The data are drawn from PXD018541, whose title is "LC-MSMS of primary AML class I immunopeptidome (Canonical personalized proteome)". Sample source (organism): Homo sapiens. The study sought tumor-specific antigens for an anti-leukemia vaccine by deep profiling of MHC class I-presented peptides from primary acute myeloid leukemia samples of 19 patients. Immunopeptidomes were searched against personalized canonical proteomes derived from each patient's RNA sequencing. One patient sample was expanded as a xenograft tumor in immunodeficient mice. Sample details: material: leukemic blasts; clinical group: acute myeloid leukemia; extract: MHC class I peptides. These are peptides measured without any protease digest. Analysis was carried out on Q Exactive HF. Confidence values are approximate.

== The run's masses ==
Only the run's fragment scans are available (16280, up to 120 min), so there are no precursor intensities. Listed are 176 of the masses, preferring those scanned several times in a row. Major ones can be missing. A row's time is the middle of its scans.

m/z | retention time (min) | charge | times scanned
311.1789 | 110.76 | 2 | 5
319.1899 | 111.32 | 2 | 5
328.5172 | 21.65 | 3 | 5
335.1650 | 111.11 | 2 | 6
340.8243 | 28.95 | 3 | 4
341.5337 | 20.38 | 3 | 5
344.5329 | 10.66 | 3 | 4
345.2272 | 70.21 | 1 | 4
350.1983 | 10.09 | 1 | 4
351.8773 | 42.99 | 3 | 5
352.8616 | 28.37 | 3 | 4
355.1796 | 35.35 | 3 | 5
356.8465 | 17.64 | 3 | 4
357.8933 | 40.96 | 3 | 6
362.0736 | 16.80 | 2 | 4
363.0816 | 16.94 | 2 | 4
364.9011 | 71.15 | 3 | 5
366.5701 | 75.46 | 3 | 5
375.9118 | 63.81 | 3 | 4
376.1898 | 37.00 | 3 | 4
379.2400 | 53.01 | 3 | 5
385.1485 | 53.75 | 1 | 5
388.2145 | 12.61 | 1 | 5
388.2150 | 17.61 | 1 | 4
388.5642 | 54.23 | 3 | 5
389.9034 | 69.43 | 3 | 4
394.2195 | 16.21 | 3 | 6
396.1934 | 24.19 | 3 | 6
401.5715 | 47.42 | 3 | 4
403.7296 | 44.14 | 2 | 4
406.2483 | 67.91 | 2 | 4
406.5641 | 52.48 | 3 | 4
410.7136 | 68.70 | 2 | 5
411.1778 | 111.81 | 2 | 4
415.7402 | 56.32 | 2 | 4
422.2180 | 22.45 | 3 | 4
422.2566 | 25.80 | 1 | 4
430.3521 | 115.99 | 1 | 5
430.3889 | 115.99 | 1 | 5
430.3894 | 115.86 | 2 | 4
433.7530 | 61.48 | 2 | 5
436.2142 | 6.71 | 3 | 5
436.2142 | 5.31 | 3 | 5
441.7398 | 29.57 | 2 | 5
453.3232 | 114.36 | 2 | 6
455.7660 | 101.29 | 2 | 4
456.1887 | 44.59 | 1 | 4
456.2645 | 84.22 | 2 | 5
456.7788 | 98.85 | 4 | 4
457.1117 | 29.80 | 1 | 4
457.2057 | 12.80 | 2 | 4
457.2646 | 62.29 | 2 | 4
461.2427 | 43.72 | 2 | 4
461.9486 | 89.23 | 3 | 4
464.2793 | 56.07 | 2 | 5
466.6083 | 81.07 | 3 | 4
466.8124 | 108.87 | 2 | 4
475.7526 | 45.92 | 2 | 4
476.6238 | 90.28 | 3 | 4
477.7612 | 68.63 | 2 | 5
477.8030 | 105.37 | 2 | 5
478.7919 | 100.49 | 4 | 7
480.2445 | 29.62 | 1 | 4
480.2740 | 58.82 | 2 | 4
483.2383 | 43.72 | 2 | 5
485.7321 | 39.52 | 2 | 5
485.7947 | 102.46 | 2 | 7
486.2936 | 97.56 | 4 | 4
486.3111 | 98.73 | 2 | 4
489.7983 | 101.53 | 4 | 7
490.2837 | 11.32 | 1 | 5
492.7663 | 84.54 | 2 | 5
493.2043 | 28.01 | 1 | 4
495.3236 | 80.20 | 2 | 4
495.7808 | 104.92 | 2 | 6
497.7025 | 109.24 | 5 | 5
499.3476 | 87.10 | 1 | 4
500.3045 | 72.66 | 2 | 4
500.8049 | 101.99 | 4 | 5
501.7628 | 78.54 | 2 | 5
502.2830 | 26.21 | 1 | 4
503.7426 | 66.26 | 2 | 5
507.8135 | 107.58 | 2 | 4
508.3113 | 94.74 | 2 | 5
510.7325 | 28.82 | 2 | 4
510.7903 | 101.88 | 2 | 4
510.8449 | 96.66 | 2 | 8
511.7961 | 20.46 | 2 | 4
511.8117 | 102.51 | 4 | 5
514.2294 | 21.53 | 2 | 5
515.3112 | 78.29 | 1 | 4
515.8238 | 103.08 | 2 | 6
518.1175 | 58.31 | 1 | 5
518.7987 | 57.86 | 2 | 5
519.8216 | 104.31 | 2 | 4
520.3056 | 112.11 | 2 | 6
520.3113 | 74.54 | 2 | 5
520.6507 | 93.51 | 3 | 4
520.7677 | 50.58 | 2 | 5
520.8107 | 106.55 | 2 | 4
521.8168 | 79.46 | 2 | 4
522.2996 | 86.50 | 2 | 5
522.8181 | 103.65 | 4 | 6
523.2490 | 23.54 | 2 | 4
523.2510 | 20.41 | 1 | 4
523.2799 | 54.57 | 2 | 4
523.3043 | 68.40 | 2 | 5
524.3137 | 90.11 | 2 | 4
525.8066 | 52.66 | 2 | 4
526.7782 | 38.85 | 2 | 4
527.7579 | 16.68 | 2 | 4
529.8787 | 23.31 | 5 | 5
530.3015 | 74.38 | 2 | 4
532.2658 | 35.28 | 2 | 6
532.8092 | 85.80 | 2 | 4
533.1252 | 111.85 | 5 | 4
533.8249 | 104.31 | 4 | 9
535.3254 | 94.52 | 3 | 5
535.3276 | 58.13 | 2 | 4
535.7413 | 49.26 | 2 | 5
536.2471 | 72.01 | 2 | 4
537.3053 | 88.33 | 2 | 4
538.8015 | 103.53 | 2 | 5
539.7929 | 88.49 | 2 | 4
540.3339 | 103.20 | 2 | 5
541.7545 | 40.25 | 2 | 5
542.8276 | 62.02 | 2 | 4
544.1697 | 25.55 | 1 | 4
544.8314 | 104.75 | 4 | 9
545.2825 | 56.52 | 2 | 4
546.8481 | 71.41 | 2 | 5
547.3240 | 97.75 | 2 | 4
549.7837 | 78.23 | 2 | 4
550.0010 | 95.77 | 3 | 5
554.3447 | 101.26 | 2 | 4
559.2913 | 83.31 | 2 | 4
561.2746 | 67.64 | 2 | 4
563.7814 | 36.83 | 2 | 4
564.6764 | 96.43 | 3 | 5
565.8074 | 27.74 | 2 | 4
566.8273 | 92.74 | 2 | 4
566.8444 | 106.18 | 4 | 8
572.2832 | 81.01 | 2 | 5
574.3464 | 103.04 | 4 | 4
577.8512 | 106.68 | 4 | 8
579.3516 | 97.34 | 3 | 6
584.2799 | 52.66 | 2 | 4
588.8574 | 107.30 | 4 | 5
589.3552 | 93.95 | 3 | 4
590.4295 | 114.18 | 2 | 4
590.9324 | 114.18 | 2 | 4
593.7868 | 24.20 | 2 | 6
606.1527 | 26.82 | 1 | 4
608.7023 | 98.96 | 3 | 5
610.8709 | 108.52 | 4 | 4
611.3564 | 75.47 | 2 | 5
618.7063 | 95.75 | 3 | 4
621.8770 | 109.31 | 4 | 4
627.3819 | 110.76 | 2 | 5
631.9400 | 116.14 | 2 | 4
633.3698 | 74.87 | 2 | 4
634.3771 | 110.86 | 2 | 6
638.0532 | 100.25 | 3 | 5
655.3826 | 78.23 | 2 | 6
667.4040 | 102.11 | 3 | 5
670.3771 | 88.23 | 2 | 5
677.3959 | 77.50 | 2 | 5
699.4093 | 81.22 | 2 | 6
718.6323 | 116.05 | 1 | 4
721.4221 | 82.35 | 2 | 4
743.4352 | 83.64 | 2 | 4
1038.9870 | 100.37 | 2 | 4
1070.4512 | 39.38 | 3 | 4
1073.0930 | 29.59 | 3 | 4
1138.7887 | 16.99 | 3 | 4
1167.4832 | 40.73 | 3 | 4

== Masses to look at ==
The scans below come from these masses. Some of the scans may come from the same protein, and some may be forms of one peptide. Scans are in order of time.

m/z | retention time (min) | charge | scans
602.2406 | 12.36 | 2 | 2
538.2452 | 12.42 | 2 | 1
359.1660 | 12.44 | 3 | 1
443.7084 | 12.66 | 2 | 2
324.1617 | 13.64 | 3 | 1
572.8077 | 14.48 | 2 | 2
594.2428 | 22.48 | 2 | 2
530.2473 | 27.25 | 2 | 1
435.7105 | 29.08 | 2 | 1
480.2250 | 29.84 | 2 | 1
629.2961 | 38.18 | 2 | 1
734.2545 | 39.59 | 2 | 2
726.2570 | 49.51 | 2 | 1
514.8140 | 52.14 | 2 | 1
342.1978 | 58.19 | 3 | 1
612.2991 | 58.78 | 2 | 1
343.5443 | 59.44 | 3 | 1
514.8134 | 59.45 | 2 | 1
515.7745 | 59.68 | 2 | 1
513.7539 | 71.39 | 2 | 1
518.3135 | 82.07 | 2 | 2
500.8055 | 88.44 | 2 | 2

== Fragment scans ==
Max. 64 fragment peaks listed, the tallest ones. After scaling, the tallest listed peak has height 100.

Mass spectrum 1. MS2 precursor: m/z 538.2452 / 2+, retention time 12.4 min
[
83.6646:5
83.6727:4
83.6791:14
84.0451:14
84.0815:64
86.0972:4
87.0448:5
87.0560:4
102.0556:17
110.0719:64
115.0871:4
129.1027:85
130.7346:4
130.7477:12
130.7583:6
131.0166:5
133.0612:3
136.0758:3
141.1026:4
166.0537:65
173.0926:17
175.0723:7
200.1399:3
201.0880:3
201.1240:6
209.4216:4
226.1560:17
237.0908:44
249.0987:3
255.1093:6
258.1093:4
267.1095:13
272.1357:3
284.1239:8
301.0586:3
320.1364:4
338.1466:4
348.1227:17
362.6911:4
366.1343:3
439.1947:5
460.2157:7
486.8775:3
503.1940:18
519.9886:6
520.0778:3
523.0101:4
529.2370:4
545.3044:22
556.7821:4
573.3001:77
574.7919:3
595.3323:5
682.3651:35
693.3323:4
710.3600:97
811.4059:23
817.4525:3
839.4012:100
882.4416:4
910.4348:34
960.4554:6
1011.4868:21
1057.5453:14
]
Plausible peptides:
1. DRTSIHEAM[Oxidation]: secure, 99%
From: DNA replication licensing factor MCM2 (MCM2, P49736) (or a close relative)
Labelled peaks: y(1) +M[Oxidation] at 166.0537, y(2) +A at 237.0908, y(3) +E at 366.1343, y(4) +H at 503.1940, y(8) at 960.4554, b(2) +DR at 272.1357, b(4) +TS at 460.2157, b(5) +I at 573.3001, b(6) +H at 710.3600, b(7) +E at 839.4012, b(8) +A at 910.4348, y(2)-64 at 173.0926, y(3)-18 at 348.1227, y(4)-64 at 439.1947, b(2)-17 at 255.1093, b(6)-17 at 693.3323, a(5) at 545.3044, a(6) at 682.3651, a(7) at 811.4059, a(8) at 882.4416, parent-18^2+ at 529.2370, int(EA) at 201.0880, int(SI) at 201.1240, int(HE-18) at 249.0987, int(HE) at 267.1095, int(HEA-18) at 320.1364, int(HEA) at 338.1466, E-18 immonium at 84.0451, L/I immonium at 86.0972, E immonium at 102.0556, H immonium at 110.0719

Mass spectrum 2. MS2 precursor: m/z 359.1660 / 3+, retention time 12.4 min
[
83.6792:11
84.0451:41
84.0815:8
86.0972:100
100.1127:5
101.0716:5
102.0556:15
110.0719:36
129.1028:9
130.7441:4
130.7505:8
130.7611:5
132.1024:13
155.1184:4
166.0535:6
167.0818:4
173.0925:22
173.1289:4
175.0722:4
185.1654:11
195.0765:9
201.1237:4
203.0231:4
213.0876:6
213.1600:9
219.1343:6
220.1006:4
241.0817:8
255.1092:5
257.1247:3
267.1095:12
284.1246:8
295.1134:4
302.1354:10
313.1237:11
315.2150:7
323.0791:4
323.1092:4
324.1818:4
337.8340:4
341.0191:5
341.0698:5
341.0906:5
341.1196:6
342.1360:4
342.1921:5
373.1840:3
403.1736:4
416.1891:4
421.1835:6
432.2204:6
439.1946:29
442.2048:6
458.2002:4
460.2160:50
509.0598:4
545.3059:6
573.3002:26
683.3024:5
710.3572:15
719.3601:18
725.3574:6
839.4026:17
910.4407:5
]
The same neutral mass as scan 1, at another charge and at about the same time. Shared peaks include that scan's b(4), b(5), b(6), b(7), b(8) and y(1).
Plausible peptides:
1. DRTSIHEAM[Oxidation]: secure, 99%
From: DNA replication licensing factor MCM2 (MCM2, P49736) (or a close relative)
Labelled peaks: y(1) +M[Oxidation] at 166.0535, b(3) +DRT at 373.1840, b(4) +S at 460.2160, b(5) +I at 573.3002, b(6) +H at 710.3572, b(7) +E at 839.4026, b(8) +A at 910.4407, y(2)-64 at 173.0925, y(3)-64 at 302.1354, y(4)-64 at 439.1946, b(2)-17 at 255.1092, b(4)-18 at 442.2048, a(4) at 432.2204, a(5) at 545.3059, parent-64^3+ at 337.8340, E-18 immonium at 84.0451, L/I immonium at 86.0972, E immonium at 102.0556, H immonium at 110.0719

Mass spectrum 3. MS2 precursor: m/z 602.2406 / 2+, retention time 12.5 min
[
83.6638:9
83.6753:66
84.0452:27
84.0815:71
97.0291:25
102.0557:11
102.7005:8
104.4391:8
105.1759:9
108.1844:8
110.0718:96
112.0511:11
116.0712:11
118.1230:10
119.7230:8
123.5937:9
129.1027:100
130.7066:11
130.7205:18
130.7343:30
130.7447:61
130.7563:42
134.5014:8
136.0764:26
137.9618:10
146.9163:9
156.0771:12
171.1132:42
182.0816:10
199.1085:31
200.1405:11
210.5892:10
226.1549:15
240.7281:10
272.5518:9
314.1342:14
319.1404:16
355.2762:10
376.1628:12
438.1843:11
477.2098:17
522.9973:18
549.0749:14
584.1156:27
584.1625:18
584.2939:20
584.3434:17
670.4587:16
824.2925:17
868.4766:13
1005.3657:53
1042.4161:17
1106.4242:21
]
Plausible peptides:
1. PTDM[Oxidation]EHTGHY: secure, 99%
From: Protein EVI2A (EVI2A, P22794)
Labelled peaks: y(1) +Y at 182.0816, y(2) +H at 319.1404, y(3) +G at 376.1628, y(4) +T at 477.2098, y(8) at 1005.3657, y(9) +T at 1106.4242, b(2) +PT at 199.1085, b(3) +D at 314.1342, a(2) at 171.1132, E-18 immonium at 84.0452, E immonium at 102.0557, H immonium at 110.0718, Y immonium at 136.0764

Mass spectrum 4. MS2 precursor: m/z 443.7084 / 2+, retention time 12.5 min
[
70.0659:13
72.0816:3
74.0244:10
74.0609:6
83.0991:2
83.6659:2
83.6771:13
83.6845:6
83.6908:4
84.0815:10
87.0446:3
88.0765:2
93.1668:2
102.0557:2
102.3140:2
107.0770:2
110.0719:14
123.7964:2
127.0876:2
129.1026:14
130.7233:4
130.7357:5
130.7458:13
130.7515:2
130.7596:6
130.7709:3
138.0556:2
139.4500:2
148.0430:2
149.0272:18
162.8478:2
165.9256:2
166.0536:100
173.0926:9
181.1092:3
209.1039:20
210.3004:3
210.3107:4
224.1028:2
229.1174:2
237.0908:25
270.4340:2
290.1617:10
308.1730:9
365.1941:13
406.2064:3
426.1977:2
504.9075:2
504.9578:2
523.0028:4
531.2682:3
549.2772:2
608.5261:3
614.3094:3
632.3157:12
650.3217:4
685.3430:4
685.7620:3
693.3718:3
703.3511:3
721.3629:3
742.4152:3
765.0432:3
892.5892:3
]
Plausible peptides:
1. HAVGPSTAM[Oxidation]: secure, 99%
From: Transcription factor 4 (TCF4, P15884)
Labelled peaks: y(1) +M[Oxidation] at 166.0536, y(2) +A at 237.0908, b(2) +HA at 209.1039, b(3) +V at 308.1730, b(4) +G at 365.1941, b(6) +PS at 549.2772, b(7) +T at 650.3217, b(8) +A at 721.3629, y(1)-64 at 102.0557, y(1)-18 at 148.0430, y(2)-64 at 173.0926, b(3)-18 at 290.1617, b(6)-18 at 531.2682, b(7)-18 at 632.3157, b(8)-18 at 703.3511, a(2) at 181.1092, a(8) at 693.3718, P immonium at 70.0659, V immonium at 72.0816, T immonium at 74.0609, H immonium at 110.0719

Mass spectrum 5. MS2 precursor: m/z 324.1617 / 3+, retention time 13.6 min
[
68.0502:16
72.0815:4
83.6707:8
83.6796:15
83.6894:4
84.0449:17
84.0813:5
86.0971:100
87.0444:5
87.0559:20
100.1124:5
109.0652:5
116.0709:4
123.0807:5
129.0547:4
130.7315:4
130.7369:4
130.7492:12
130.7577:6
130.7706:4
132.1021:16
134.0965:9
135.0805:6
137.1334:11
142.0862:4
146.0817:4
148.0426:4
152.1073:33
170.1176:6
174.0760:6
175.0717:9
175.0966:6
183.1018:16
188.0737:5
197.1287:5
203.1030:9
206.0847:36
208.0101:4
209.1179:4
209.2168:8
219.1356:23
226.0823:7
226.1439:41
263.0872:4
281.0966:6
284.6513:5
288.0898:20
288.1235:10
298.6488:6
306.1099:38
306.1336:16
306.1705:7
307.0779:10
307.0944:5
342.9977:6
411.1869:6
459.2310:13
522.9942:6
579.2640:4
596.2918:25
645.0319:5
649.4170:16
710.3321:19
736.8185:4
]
Plausible peptides:
1. NRSTHNEL: probable, 95%
From: Max-interacting protein 1 (MXI1, P50539)
Labelled peaks: y(1) +L at 132.1021, b(4) at 459.2310, b(5) +H at 596.2918, b(5)^2+ at 298.6488, b(6) +N at 710.3321, b(5)-17 at 579.2640, b(7)-18^2+ at 411.1869, a(1) at 87.0559, E-18 immonium at 84.0449, L/I immonium at 86.0971

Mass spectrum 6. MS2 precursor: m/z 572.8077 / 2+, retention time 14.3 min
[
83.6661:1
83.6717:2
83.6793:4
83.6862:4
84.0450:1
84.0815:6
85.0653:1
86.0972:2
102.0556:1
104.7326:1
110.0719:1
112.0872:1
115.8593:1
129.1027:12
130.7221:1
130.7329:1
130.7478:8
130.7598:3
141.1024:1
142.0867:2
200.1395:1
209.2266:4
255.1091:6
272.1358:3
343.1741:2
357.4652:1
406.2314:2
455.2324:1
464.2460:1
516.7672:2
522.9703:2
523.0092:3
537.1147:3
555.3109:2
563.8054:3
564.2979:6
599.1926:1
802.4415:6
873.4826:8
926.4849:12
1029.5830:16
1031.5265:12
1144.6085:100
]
Plausible peptides:
1. DRAPSRKDSL: secure, 99%
From: Suppressor of fused homolog (SUFU, Q9UMX1)
Labelled peaks: y(7) at 802.4415, y(8) +A at 873.4826, y(9) +R at 1029.5830, b(2) +DR at 272.1358, b(3) +A at 343.1741, b(7)^2+ at 406.2314, b(8) +D at 926.4849, b(2)-17 at 255.1091, b(8)-17^2+ at 455.2324, parent-18^2+ at 563.8054, parent-17^2+ at 564.2979, parent at 1144.6085, K-17 immonium at 84.0815, L/I immonium at 86.0972, R-17 immonium at 112.0872

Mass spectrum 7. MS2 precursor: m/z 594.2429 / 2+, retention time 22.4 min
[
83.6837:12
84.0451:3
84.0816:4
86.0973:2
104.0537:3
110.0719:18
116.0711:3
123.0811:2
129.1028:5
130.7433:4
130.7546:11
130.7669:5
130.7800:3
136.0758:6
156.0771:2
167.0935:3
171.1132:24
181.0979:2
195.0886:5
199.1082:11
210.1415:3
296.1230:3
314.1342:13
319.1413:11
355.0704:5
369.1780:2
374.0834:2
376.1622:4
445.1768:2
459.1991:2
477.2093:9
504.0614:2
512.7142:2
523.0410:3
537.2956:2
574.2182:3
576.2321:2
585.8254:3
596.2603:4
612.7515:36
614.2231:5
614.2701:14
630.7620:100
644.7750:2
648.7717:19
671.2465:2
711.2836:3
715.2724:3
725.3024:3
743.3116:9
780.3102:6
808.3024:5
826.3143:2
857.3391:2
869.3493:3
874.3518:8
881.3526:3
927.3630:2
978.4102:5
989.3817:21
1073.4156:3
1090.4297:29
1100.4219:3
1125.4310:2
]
Compared with scan 3, this peptide measures about 16.00 Da lighter. Shared peaks include that scan's b(2), b(3), y(2), y(3) and y(4). Moved by the same mass: scan 3's y(8) to 989.3817, y(9) to 1090.4297.
Plausible peptides:
1. PTDMEHTGHY: secure, 99%
From: Protein EVI2A (EVI2A, P22794)
Labelled peaks: y(2) +HY at 319.1413, y(3) +G at 376.1622, y(4) +T at 477.2093, y(5) +H at 614.2701, y(6) +E at 743.3116, y(7) +M at 874.3518, y(8) +D at 989.3817, y(9) +T at 1090.4297, b(2) +PT at 199.1082, b(3) +D at 314.1342, b(4) +M at 445.1768, b(5) +E at 574.2182, b(6) +H at 711.2836, b(8) +TG at 869.3493, y(4)-18 at 459.1991, y(5)-18 at 596.2603, y(6)-18 at 725.3024, b(2)-18 at 181.0979, b(3)-18 at 296.1230, a(2) at 171.1132, int(GH-28) at 167.0935, int(GH) at 195.0886, E-18 immonium at 84.0451, M immonium at 104.0537, H immonium at 110.0719, Y immonium at 136.0758

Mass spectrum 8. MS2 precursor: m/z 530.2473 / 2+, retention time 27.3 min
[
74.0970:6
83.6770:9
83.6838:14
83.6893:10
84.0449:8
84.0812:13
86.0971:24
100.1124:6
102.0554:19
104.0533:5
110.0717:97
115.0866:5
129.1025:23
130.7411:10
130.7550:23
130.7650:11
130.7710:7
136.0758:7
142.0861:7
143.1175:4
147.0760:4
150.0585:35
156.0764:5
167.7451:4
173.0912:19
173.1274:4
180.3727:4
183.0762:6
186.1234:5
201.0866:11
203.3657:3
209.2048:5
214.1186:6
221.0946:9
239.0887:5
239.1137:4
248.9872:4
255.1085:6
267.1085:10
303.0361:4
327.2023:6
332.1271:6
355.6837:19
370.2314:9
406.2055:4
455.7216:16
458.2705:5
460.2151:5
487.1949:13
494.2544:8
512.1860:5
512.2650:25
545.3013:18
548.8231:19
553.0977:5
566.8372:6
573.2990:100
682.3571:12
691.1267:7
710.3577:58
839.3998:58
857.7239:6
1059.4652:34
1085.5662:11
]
Compared with scan 1, this peptide measures about 16.00 Da lighter. Shared peaks include that scan's b(4), b(5), b(6) and b(7). Moved by the same mass: scan 1's y(1) to 150.0585, y(2) to 221.0946, y(4) to 487.1949.
Plausible peptides:
1. DRTSIHEAM: secure, 99%
From: DNA replication licensing factor MCM2 (MCM2, P49736) (or a close relative)
Labelled peaks: y(1) +M at 150.0585, y(2) +A at 221.0946, y(4) +HE at 487.1949, b(4) at 460.2151, b(5) +I at 573.2990, b(6) +H at 710.3577, b(6)^2+ at 355.6837, b(7) +E at 839.3998, b(8)^2+ +A at 455.7216, y(3)-18 at 332.1271, b(2)-17 at 255.1085, a(5) at 545.3013, int(EA-28) at 173.0912, int(EA-18) at 183.0762, int(EA) at 201.0866, int(HE-28) at 239.1137, int(HE) at 267.1085, int(RTSI) at 458.2705, E-18 immonium at 84.0449, L/I immonium at 86.0971, E immonium at 102.0554, M immonium at 104.0533, H immonium at 110.0717

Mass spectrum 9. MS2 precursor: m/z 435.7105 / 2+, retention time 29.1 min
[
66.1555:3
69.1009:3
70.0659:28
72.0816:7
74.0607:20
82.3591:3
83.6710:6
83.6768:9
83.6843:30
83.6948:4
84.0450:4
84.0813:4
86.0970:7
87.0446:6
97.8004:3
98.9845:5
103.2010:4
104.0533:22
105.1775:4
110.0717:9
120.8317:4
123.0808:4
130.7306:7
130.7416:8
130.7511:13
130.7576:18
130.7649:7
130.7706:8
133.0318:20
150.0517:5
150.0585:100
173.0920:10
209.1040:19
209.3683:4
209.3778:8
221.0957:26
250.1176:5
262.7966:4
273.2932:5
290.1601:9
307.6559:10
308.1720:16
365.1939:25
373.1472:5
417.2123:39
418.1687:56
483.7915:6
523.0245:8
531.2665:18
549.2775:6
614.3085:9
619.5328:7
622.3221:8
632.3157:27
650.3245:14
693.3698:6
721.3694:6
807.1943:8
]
Relative to scan 4, this peptide measures about 16.00 Da lighter. Recurring here: that scan's b(2), b(3), b(4), b(6), b(7) and b(8). Shifted by that mass: scan 4's y(1) to 150.0585, y(2) to 221.0957.
Plausible peptides:
1. HAVGPSTAM: secure, 99%
From: Transcription factor 4 (TCF4, P15884)
Labelled peaks: y(1) +M at 150.0585, y(2) +A at 221.0957, b(2) +HA at 209.1040, b(3) +V at 308.1720, b(4) +G at 365.1939, b(6) +PS at 549.2775, b(7) +T at 650.3245, b(8) +A at 721.3694, b(3)-18 at 290.1601, b(6)-18 at 531.2665, b(7)-18 at 632.3157, a(8) at 693.3698, int(TA) at 173.0920, P immonium at 70.0659, V immonium at 72.0816, T immonium at 74.0607, M immonium at 104.0533, H immonium at 110.0717

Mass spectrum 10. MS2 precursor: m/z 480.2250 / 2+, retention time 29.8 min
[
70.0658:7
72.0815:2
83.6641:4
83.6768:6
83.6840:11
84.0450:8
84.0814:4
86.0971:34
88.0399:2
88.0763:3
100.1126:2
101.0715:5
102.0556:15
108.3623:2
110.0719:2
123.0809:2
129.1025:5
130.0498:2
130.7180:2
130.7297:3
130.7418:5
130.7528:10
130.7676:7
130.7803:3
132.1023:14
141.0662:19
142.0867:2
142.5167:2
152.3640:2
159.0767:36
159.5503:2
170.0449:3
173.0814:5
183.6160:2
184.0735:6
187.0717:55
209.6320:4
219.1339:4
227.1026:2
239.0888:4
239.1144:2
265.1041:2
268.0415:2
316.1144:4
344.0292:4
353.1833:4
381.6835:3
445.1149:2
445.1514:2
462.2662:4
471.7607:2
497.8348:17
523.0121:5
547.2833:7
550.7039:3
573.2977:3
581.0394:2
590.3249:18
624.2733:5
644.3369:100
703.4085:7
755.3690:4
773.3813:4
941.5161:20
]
Plausible peptides:
1. GEEPGRDSL: secure, 98%
From: Rho guanine nucleotide exchange factor 18 (ARHGEF18, Q6ZSZ5)
Labelled peaks: y(1) +L at 132.1023, y(2) +S at 219.1339, y(5) +GRD at 547.2833, y(6) +P at 644.3369, y(7) +E at 773.3813, b(2) +GE at 187.0717, b(3) +E at 316.1144, y(7)-18 at 755.3690, a(2) at 159.0767, int(EP) at 227.1026, P immonium at 70.0658, E-18 immonium at 84.0450, L/I immonium at 86.0971, D immonium at 88.0399, E immonium at 102.0556

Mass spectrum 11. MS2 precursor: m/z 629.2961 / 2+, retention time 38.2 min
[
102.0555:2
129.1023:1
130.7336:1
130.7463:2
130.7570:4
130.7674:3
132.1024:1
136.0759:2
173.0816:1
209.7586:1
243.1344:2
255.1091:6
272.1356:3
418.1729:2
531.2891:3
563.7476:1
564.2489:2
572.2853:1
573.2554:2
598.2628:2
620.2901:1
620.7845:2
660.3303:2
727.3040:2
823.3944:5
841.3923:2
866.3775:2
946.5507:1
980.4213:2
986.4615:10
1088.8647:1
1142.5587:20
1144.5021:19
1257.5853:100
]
Plausible peptides:
1. DRYYERNEL: secure, 99%
From: RNA-binding protein 27 (RBM27, Q9P2N5)
Labelled peaks: y(1) +L at 132.1024, y(4) +RNE at 531.2891, y(5) +E at 660.3303, y(6) +Y at 823.3944, y(7) +Y at 986.4615, y(8) +R at 1142.5587, b(2) +DR at 272.1356, b(4) +YY at 598.2628, b(5) +E at 727.3040, b(8)^2+ +RNE at 563.7476, y(2)-18 at 243.1344, b(2)-17 at 255.1091, b(3)-17 at 418.1729, b(6)-17 at 866.3775, b(7)-17 at 980.4213, parent-18^2+ at 620.2901, parent-17^2+ at 620.7845, parent at 1257.5853, E immonium at 102.0555, Y immonium at 136.0759

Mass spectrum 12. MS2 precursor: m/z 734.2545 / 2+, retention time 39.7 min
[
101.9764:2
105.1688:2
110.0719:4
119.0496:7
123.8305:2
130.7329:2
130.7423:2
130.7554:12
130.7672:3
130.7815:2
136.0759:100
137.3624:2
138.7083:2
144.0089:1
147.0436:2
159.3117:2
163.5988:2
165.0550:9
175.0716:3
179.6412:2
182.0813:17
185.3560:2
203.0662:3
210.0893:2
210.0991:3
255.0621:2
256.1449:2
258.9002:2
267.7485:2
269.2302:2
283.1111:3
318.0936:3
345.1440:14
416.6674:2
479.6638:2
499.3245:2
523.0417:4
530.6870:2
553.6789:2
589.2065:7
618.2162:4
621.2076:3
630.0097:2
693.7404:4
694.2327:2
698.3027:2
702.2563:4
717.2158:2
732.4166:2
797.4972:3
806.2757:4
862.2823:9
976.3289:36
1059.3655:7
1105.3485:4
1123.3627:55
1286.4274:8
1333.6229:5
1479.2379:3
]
Plausible peptides:
1. DSDYHDENM[Oxidation]YY: secure, 99%
From: CCR4-NOT transcription complex subunit 2 (CNOT2, Q9NZN8)
Labelled peaks: y(1) +Y at 182.0813, y(2) +Y at 345.1440, b(2) +DS at 203.0662, b(3) +D at 318.0936, b(5) +YH at 618.2162, b(7) +DE at 862.2823, b(8) +N at 976.3289, b(9) +M[Oxidation] at 1123.3627, b(10) +Y at 1286.4274, b(8)-18^2+ at 479.6638, b(9)-64 at 1059.3655, b(9)-18 at 1105.3485, a(2) at 175.0716, parent-64^2+ at 702.2563, H immonium at 110.0719, Y immonium at 136.0759

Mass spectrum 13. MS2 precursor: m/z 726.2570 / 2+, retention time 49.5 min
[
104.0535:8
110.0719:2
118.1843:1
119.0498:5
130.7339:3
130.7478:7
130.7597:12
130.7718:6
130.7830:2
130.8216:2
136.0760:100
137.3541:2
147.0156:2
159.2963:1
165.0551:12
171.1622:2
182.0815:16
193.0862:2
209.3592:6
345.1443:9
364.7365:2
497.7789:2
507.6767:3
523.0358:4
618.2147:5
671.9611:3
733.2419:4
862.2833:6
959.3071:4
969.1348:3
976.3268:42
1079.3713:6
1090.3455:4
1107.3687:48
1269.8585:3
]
Relative to scan 12, the neutral mass is about 16.00 Da lighter. The peaks in common include scan 12's b(5), b(7), b(8), y(1) and y(2). Shifted by that mass: scan 12's b(9) to 1107.3687.
Plausible peptides:
1. DSDYHDENMYY: secure, 99%
From: CCR4-NOT transcription complex subunit 2 (CNOT2, Q9NZN8)
Labelled peaks: y(1) +Y at 182.0815, y(2) +Y at 345.1443, b(5) at 618.2147, b(6) +D at 733.2419, b(7) +E at 862.2833, b(8) +N at 976.3268, b(9) +M at 1107.3687, b(8)-17 at 959.3071, b(9)-17 at 1090.3455, a(9) at 1079.3713, M immonium at 104.0535, H immonium at 110.0719, Y immonium at 136.0760

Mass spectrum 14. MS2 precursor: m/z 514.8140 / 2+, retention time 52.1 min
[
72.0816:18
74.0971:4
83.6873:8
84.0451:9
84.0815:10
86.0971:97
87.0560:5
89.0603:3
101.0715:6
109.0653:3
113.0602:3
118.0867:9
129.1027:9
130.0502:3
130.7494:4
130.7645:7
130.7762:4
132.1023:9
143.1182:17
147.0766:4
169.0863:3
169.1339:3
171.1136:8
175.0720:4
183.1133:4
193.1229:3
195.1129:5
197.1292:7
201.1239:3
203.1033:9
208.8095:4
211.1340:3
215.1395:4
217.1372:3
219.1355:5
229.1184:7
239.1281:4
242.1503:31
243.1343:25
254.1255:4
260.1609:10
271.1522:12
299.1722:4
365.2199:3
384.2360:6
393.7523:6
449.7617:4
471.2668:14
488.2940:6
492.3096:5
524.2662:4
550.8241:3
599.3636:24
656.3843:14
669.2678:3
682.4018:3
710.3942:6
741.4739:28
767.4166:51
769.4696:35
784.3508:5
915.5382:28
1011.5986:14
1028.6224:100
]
Plausible peptides:
1. NRLSKGLQI: secure, 99%
From: Ubiquitin carboxyl-terminal hydrolase CYLD (CYLD, Q9NQC7)
Labelled peaks: y(1) +I at 132.1023, y(2) +Q at 260.1609, b(2) +NR at 271.1522, b(3) +L at 384.2360, b(4) +S at 471.2668, b(5) +K at 599.3636, b(6) +G at 656.3843, b(7) +L at 769.4696, y(2)-18 at 242.1503, y(2)-17 at 243.1343, b(2)-17 at 254.1255, a(1) at 87.0560, a(7) at 741.4739, parent at 1028.6224, int(GLQ) at 299.1722, Q-17 immonium at 84.0451, K-17 immonium at 84.0815, L/I immonium at 86.0971, Q immonium at 101.0715

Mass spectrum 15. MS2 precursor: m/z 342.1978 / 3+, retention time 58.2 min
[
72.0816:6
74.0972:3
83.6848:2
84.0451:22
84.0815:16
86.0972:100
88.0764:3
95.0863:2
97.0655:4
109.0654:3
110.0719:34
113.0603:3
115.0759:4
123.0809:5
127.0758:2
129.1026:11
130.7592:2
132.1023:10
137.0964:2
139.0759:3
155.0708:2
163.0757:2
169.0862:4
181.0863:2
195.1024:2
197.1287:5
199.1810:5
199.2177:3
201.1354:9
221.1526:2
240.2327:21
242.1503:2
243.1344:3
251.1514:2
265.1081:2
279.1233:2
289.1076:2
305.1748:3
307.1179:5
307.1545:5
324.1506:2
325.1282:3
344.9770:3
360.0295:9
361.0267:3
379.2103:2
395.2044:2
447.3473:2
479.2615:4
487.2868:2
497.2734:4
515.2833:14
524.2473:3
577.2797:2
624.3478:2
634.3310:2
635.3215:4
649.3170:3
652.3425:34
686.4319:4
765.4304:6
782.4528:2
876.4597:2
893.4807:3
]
Plausible peptides:
1. KEASVHIQL: secure, 99%
From: Integrin alpha-4 (ITGA4, P13612)
Labelled peaks: y(1) +L at 132.1023, b(5) at 515.2833, b(6) +H at 652.3425, b(7) +I at 765.4304, b(8) +Q at 893.4807, y(2)-18 at 242.1503, y(2)-17 at 243.1344, b(5)-18 at 497.2734, b(6)-18 at 634.3310, b(6)-17 at 635.3215, b(8)-17 at 876.4597, a(5) at 487.2868, a(6) at 624.3478, int(HI) at 251.1514, int(HIQ) at 379.2103, int(ASVH) at 395.2044, V immonium at 72.0816, E-18 immonium at 84.0451, K-17 immonium at 84.0815, L/I immonium at 86.0972, H immonium at 110.0719

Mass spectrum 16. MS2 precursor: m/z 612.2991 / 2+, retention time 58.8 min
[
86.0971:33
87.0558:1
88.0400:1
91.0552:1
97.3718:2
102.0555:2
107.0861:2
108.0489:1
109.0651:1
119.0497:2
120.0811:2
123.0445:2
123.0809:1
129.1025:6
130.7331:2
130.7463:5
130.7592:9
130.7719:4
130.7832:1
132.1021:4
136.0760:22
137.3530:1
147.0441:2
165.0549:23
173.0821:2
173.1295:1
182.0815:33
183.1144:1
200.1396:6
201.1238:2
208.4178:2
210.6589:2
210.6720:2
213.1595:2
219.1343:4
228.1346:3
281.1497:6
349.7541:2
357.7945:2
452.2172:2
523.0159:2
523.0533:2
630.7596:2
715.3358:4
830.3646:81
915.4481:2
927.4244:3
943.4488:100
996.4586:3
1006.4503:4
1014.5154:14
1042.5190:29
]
Plausible peptides:
1. NLDRTDDLVY: secure, 99%
From: Protein-tyrosine kinase 2-beta (PTK2B, Q14289)
Labelled peaks: y(1) +Y at 182.0815, y(2) +V at 281.1497, y(8) at 996.4586, b(2) +NL at 228.1346, b(6) at 715.3358, b(7) +D at 830.3646, b(8) +L at 943.4488, b(9) +V at 1042.5190, a(1) at 87.0558, a(2) at 200.1396, a(8) at 915.4481, a(9) at 1014.5154, int(LV) at 213.1595, L/I immonium at 86.0971, D immonium at 88.0400, Y immonium at 136.0760

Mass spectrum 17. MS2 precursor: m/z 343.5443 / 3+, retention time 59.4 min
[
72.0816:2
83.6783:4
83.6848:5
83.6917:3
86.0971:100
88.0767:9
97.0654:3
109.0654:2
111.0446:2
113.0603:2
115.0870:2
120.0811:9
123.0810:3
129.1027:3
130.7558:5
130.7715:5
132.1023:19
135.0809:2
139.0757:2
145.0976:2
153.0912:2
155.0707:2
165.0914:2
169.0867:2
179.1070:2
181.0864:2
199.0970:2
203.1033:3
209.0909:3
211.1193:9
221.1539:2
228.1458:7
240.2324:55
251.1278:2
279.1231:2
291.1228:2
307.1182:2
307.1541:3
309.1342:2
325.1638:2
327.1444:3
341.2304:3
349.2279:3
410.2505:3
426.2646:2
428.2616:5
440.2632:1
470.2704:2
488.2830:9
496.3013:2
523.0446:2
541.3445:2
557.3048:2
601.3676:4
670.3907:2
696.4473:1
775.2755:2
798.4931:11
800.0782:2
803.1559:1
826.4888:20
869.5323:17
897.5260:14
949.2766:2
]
Plausible peptides:
1. ARISLREAL: secure, 99%
From: DnaJ homolog subfamily B member 1 (DNAJB1, P25685)
Labelled peaks: y(1) +L at 132.1023, y(4) +REA at 488.2830, y(5) +L at 601.3676, b(2) +AR at 228.1458, b(3) +I at 341.2304, b(4) +S at 428.2616, b(5) +L at 541.3445, b(6)^2+ +R at 349.2279, b(7) +E at 826.4888, b(8) +A at 897.5260, y(4)-18 at 470.2704, y(6)-18 at 670.3907, b(2)-17 at 211.1193, b(4)-18 at 410.2505, b(8)-18^2+ at 440.2632, a(7) at 798.4931, a(8) at 869.5323, L/I immonium at 86.0971

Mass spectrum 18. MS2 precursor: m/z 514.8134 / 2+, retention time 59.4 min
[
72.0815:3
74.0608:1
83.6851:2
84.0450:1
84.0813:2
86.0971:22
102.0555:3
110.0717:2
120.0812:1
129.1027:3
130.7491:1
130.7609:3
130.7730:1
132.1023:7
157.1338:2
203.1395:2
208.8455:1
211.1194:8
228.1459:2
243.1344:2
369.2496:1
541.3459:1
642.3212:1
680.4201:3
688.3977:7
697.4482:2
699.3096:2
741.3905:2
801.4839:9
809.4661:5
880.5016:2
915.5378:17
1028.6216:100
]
Same neutral mass as scan 17, at another charge and at about the same time. The peaks in common include scan 17's b(2), b(5) and y(1).
Plausible peptides:
1. ARISLREAL: secure, 99%
From: DnaJ homolog subfamily B member 1 (DNAJB1, P25685)
Labelled peaks: y(1) +L at 132.1023, y(2) +A at 203.1395, y(6) at 688.3977, y(7) +I at 801.4839, b(2) +AR at 228.1459, b(5) +ISL at 541.3459, b(6) +R at 697.4482, b(2)-17 at 211.1194, b(6)-17 at 680.4201, b(7)-17 at 809.4661, b(8)-17 at 880.5016, parent at 1028.6216, E-18 immonium at 84.0450, L/I immonium at 86.0971, E immonium at 102.0555

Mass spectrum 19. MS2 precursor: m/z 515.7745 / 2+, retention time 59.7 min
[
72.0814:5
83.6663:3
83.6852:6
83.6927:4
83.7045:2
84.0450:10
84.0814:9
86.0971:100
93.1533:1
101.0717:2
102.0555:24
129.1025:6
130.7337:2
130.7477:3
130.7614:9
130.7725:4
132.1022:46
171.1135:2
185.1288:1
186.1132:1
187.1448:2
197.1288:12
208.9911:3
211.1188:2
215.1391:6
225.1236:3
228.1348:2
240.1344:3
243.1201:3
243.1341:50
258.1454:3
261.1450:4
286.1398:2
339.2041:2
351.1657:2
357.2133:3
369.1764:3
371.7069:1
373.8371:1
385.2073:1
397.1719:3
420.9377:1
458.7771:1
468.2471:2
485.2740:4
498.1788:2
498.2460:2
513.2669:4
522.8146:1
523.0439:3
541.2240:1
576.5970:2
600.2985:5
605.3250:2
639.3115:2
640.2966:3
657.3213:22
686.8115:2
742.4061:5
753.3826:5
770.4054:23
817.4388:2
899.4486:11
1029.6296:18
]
Plausible peptides:
1. KEVQDGIEL: secure, 99%
From: Cold shock domain-containing protein E1 (CSDE1, O75534)
Labelled peaks: y(1) +L at 132.1022, y(2) +E at 261.1450, b(2) +KE at 258.1454, b(3) +V at 357.2133, b(4) +Q at 485.2740, b(5) +D at 600.2985, b(6) +G at 657.3213, b(7) +I at 770.4054, b(8) +E at 899.4486, y(2)-18 at 243.1341, b(2)-18 at 240.1344, b(3)-18 at 339.2041, b(4)-17 at 468.2471, b(6)-18 at 639.3115, b(6)-17 at 640.2966, b(7)-17 at 753.3826, a(7) at 742.4061, int(GI) at 171.1135, int(VQ) at 228.1348, int(DGI) at 286.1398, V immonium at 72.0814, E-18 immonium at 84.0450, K-17 immonium at 84.0814, L/I immonium at 86.0971, Q immonium at 101.0717, E immonium at 102.0555

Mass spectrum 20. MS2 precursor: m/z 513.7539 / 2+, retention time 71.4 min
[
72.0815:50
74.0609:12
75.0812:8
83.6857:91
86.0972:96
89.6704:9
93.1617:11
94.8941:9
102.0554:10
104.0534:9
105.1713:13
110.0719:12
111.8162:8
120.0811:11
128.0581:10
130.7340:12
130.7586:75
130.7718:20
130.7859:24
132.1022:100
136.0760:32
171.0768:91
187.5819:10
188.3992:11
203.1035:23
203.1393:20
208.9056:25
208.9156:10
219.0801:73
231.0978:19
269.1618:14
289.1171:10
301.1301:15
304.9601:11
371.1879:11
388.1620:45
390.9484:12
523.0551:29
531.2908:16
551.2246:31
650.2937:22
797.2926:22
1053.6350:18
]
Plausible peptides: no peptide assigned

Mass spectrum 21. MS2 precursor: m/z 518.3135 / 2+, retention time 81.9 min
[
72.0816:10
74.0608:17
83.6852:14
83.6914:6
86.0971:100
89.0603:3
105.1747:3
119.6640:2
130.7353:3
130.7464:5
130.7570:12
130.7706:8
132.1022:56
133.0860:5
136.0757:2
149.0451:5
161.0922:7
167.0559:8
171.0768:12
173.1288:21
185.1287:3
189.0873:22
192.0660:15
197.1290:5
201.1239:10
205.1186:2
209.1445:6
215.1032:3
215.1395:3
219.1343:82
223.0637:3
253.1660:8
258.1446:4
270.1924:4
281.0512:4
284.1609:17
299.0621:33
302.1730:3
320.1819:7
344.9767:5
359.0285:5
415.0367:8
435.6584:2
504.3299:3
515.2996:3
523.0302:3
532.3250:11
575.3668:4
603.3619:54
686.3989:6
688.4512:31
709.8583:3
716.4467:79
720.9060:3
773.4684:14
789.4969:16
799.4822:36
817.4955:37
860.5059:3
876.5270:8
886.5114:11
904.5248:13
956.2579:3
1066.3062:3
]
Plausible peptides:
1. IRYVALTSL: probable, 95%
2. IRVYALTSL: outside chance, 5%
The peaks leave doubt about the order of one residue pair.
From: AP-1 complex subunit gamma-like 2 (AP1G2, O75843) (or a close relative)
Labelled peaks (first sequence): y(1) +L at 132.1022, y(2) +S at 219.1343, y(3) +T at 320.1819, b(2) +IR at 270.1924, b(4) +YV at 532.3250, b(5) +A at 603.3619, b(6) +L at 716.4467, b(7) +T at 817.4955, b(8) +S at 904.5248, y(2)-18 at 201.1239, y(3)-18 at 302.1730, b(2)-17 at 253.1660, b(4)-17 at 515.2996, b(7)-18 at 799.4822, b(8)-18 at 886.5114, a(4) at 504.3299, a(5) at 575.3668, a(6) at 688.4512, a(7) at 789.4969, a(8) at 876.5270, int(TS-28) at 161.0922, int(TS-18) at 171.0768, int(AL) at 185.1287, int(TS) at 189.0873, int(LT-18) at 197.1290, int(LT) at 215.1395, V immonium at 72.0816, T immonium at 74.0608, L/I immonium at 86.0971, Y immonium at 136.0757

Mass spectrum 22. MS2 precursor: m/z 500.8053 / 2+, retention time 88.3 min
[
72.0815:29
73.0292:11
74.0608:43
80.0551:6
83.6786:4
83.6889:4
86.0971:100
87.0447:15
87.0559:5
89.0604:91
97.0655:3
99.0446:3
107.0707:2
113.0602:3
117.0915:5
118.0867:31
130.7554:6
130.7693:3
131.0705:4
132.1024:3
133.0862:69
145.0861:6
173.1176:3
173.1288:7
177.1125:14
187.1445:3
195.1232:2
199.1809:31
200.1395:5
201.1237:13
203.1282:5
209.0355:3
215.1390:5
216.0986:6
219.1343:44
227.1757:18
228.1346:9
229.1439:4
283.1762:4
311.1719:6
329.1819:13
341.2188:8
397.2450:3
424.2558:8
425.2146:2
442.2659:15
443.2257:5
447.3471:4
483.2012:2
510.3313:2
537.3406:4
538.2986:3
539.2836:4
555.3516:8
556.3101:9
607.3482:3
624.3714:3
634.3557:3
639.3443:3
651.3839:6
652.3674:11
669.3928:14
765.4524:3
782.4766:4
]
Plausible peptides:
1. ILNTLNITV: secure, 99%
From: Dolichyl-diphosphooligosaccharide--protein glycosyltransferase subunit STT3B (STT3B, Q8TCJ2)
Labelled peaks: y(1) +V at 118.0867, y(2) +T at 219.1343, b(2) +IL at 227.1757, b(3) +N at 341.2188, b(4) +T at 442.2659, b(5) +L at 555.3516, b(6) +N at 669.3928, b(7) +I at 782.4766, y(2)-18 at 201.1237, b(4)-18 at 424.2558, b(5)-18 at 537.3406, b(6)-18 at 651.3839, b(6)-17 at 652.3674, b(7)-17 at 765.4524, a(2) at 199.1809, int(TL-28) at 187.1445, int(LN-28) at 200.1395, int(TL) at 215.1390, int(NT) at 216.0986, int(LN) at 228.1346, int(LNT-18) at 311.1719, int(LNT) at 329.1819, int(NTLN) at 443.2257, V immonium at 72.0815, T immonium at 74.0608, L/I immonium at 86.0971, N immonium at 87.0559

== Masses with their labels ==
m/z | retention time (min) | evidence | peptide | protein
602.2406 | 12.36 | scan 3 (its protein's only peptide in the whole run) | PTDM[Oxidation]EHTGHY | EVI2A (rests on one peptide)
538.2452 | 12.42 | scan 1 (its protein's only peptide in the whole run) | DRTSIHEAM[Oxidation] | MCM2 (or a close relative) (rests on one peptide)
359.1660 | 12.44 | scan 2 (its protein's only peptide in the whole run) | DRTSIHEAM[Oxidation] | MCM2 (or a close relative) (rests on one peptide)
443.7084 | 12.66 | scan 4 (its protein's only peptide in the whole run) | HAVGPSTAM[Oxidation] | TCF4 (rests on one peptide)
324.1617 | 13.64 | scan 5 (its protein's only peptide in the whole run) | NRSTHNEL | MXI1 (rests on one peptide)
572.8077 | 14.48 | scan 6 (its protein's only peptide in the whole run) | DRAPSRKDSL | SUFU (rests on one peptide)
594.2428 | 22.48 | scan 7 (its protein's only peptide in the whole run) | PTDMEHTGHY | EVI2A (rests on one peptide)
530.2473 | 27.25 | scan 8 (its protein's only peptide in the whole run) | DRTSIHEAM | MCM2 (or a close relative) (rests on one peptide)
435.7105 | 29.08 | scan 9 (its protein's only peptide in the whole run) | HAVGPSTAM | TCF4 (rests on one peptide)
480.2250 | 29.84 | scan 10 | GEEPGRDSL | ARHGEF18
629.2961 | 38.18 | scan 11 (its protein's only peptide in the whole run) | DRYYERNEL | RBM27 (rests on one peptide)
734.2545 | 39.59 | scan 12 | DSDYHDENM[Oxidation]YY | CNOT2
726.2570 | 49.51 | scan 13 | DSDYHDENMYY | CNOT2
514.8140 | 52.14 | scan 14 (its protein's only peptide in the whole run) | NRLSKGLQI | CYLD (rests on one peptide)
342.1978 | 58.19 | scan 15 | KEASVHIQL | ITGA4
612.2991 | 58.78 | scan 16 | NLDRTDDLVY | PTK2B
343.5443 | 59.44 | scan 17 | ARISLREAL | DNAJB1
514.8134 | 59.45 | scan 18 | ARISLREAL | DNAJB1
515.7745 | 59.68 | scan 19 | KEVQDGIEL | CSDE1
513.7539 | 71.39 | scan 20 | unknown | -
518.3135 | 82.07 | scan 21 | IRYVALTSL | AP1G2 (or a close relative)
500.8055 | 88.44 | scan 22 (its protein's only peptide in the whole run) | ILNTLNITV | STT3B (rests on one peptide)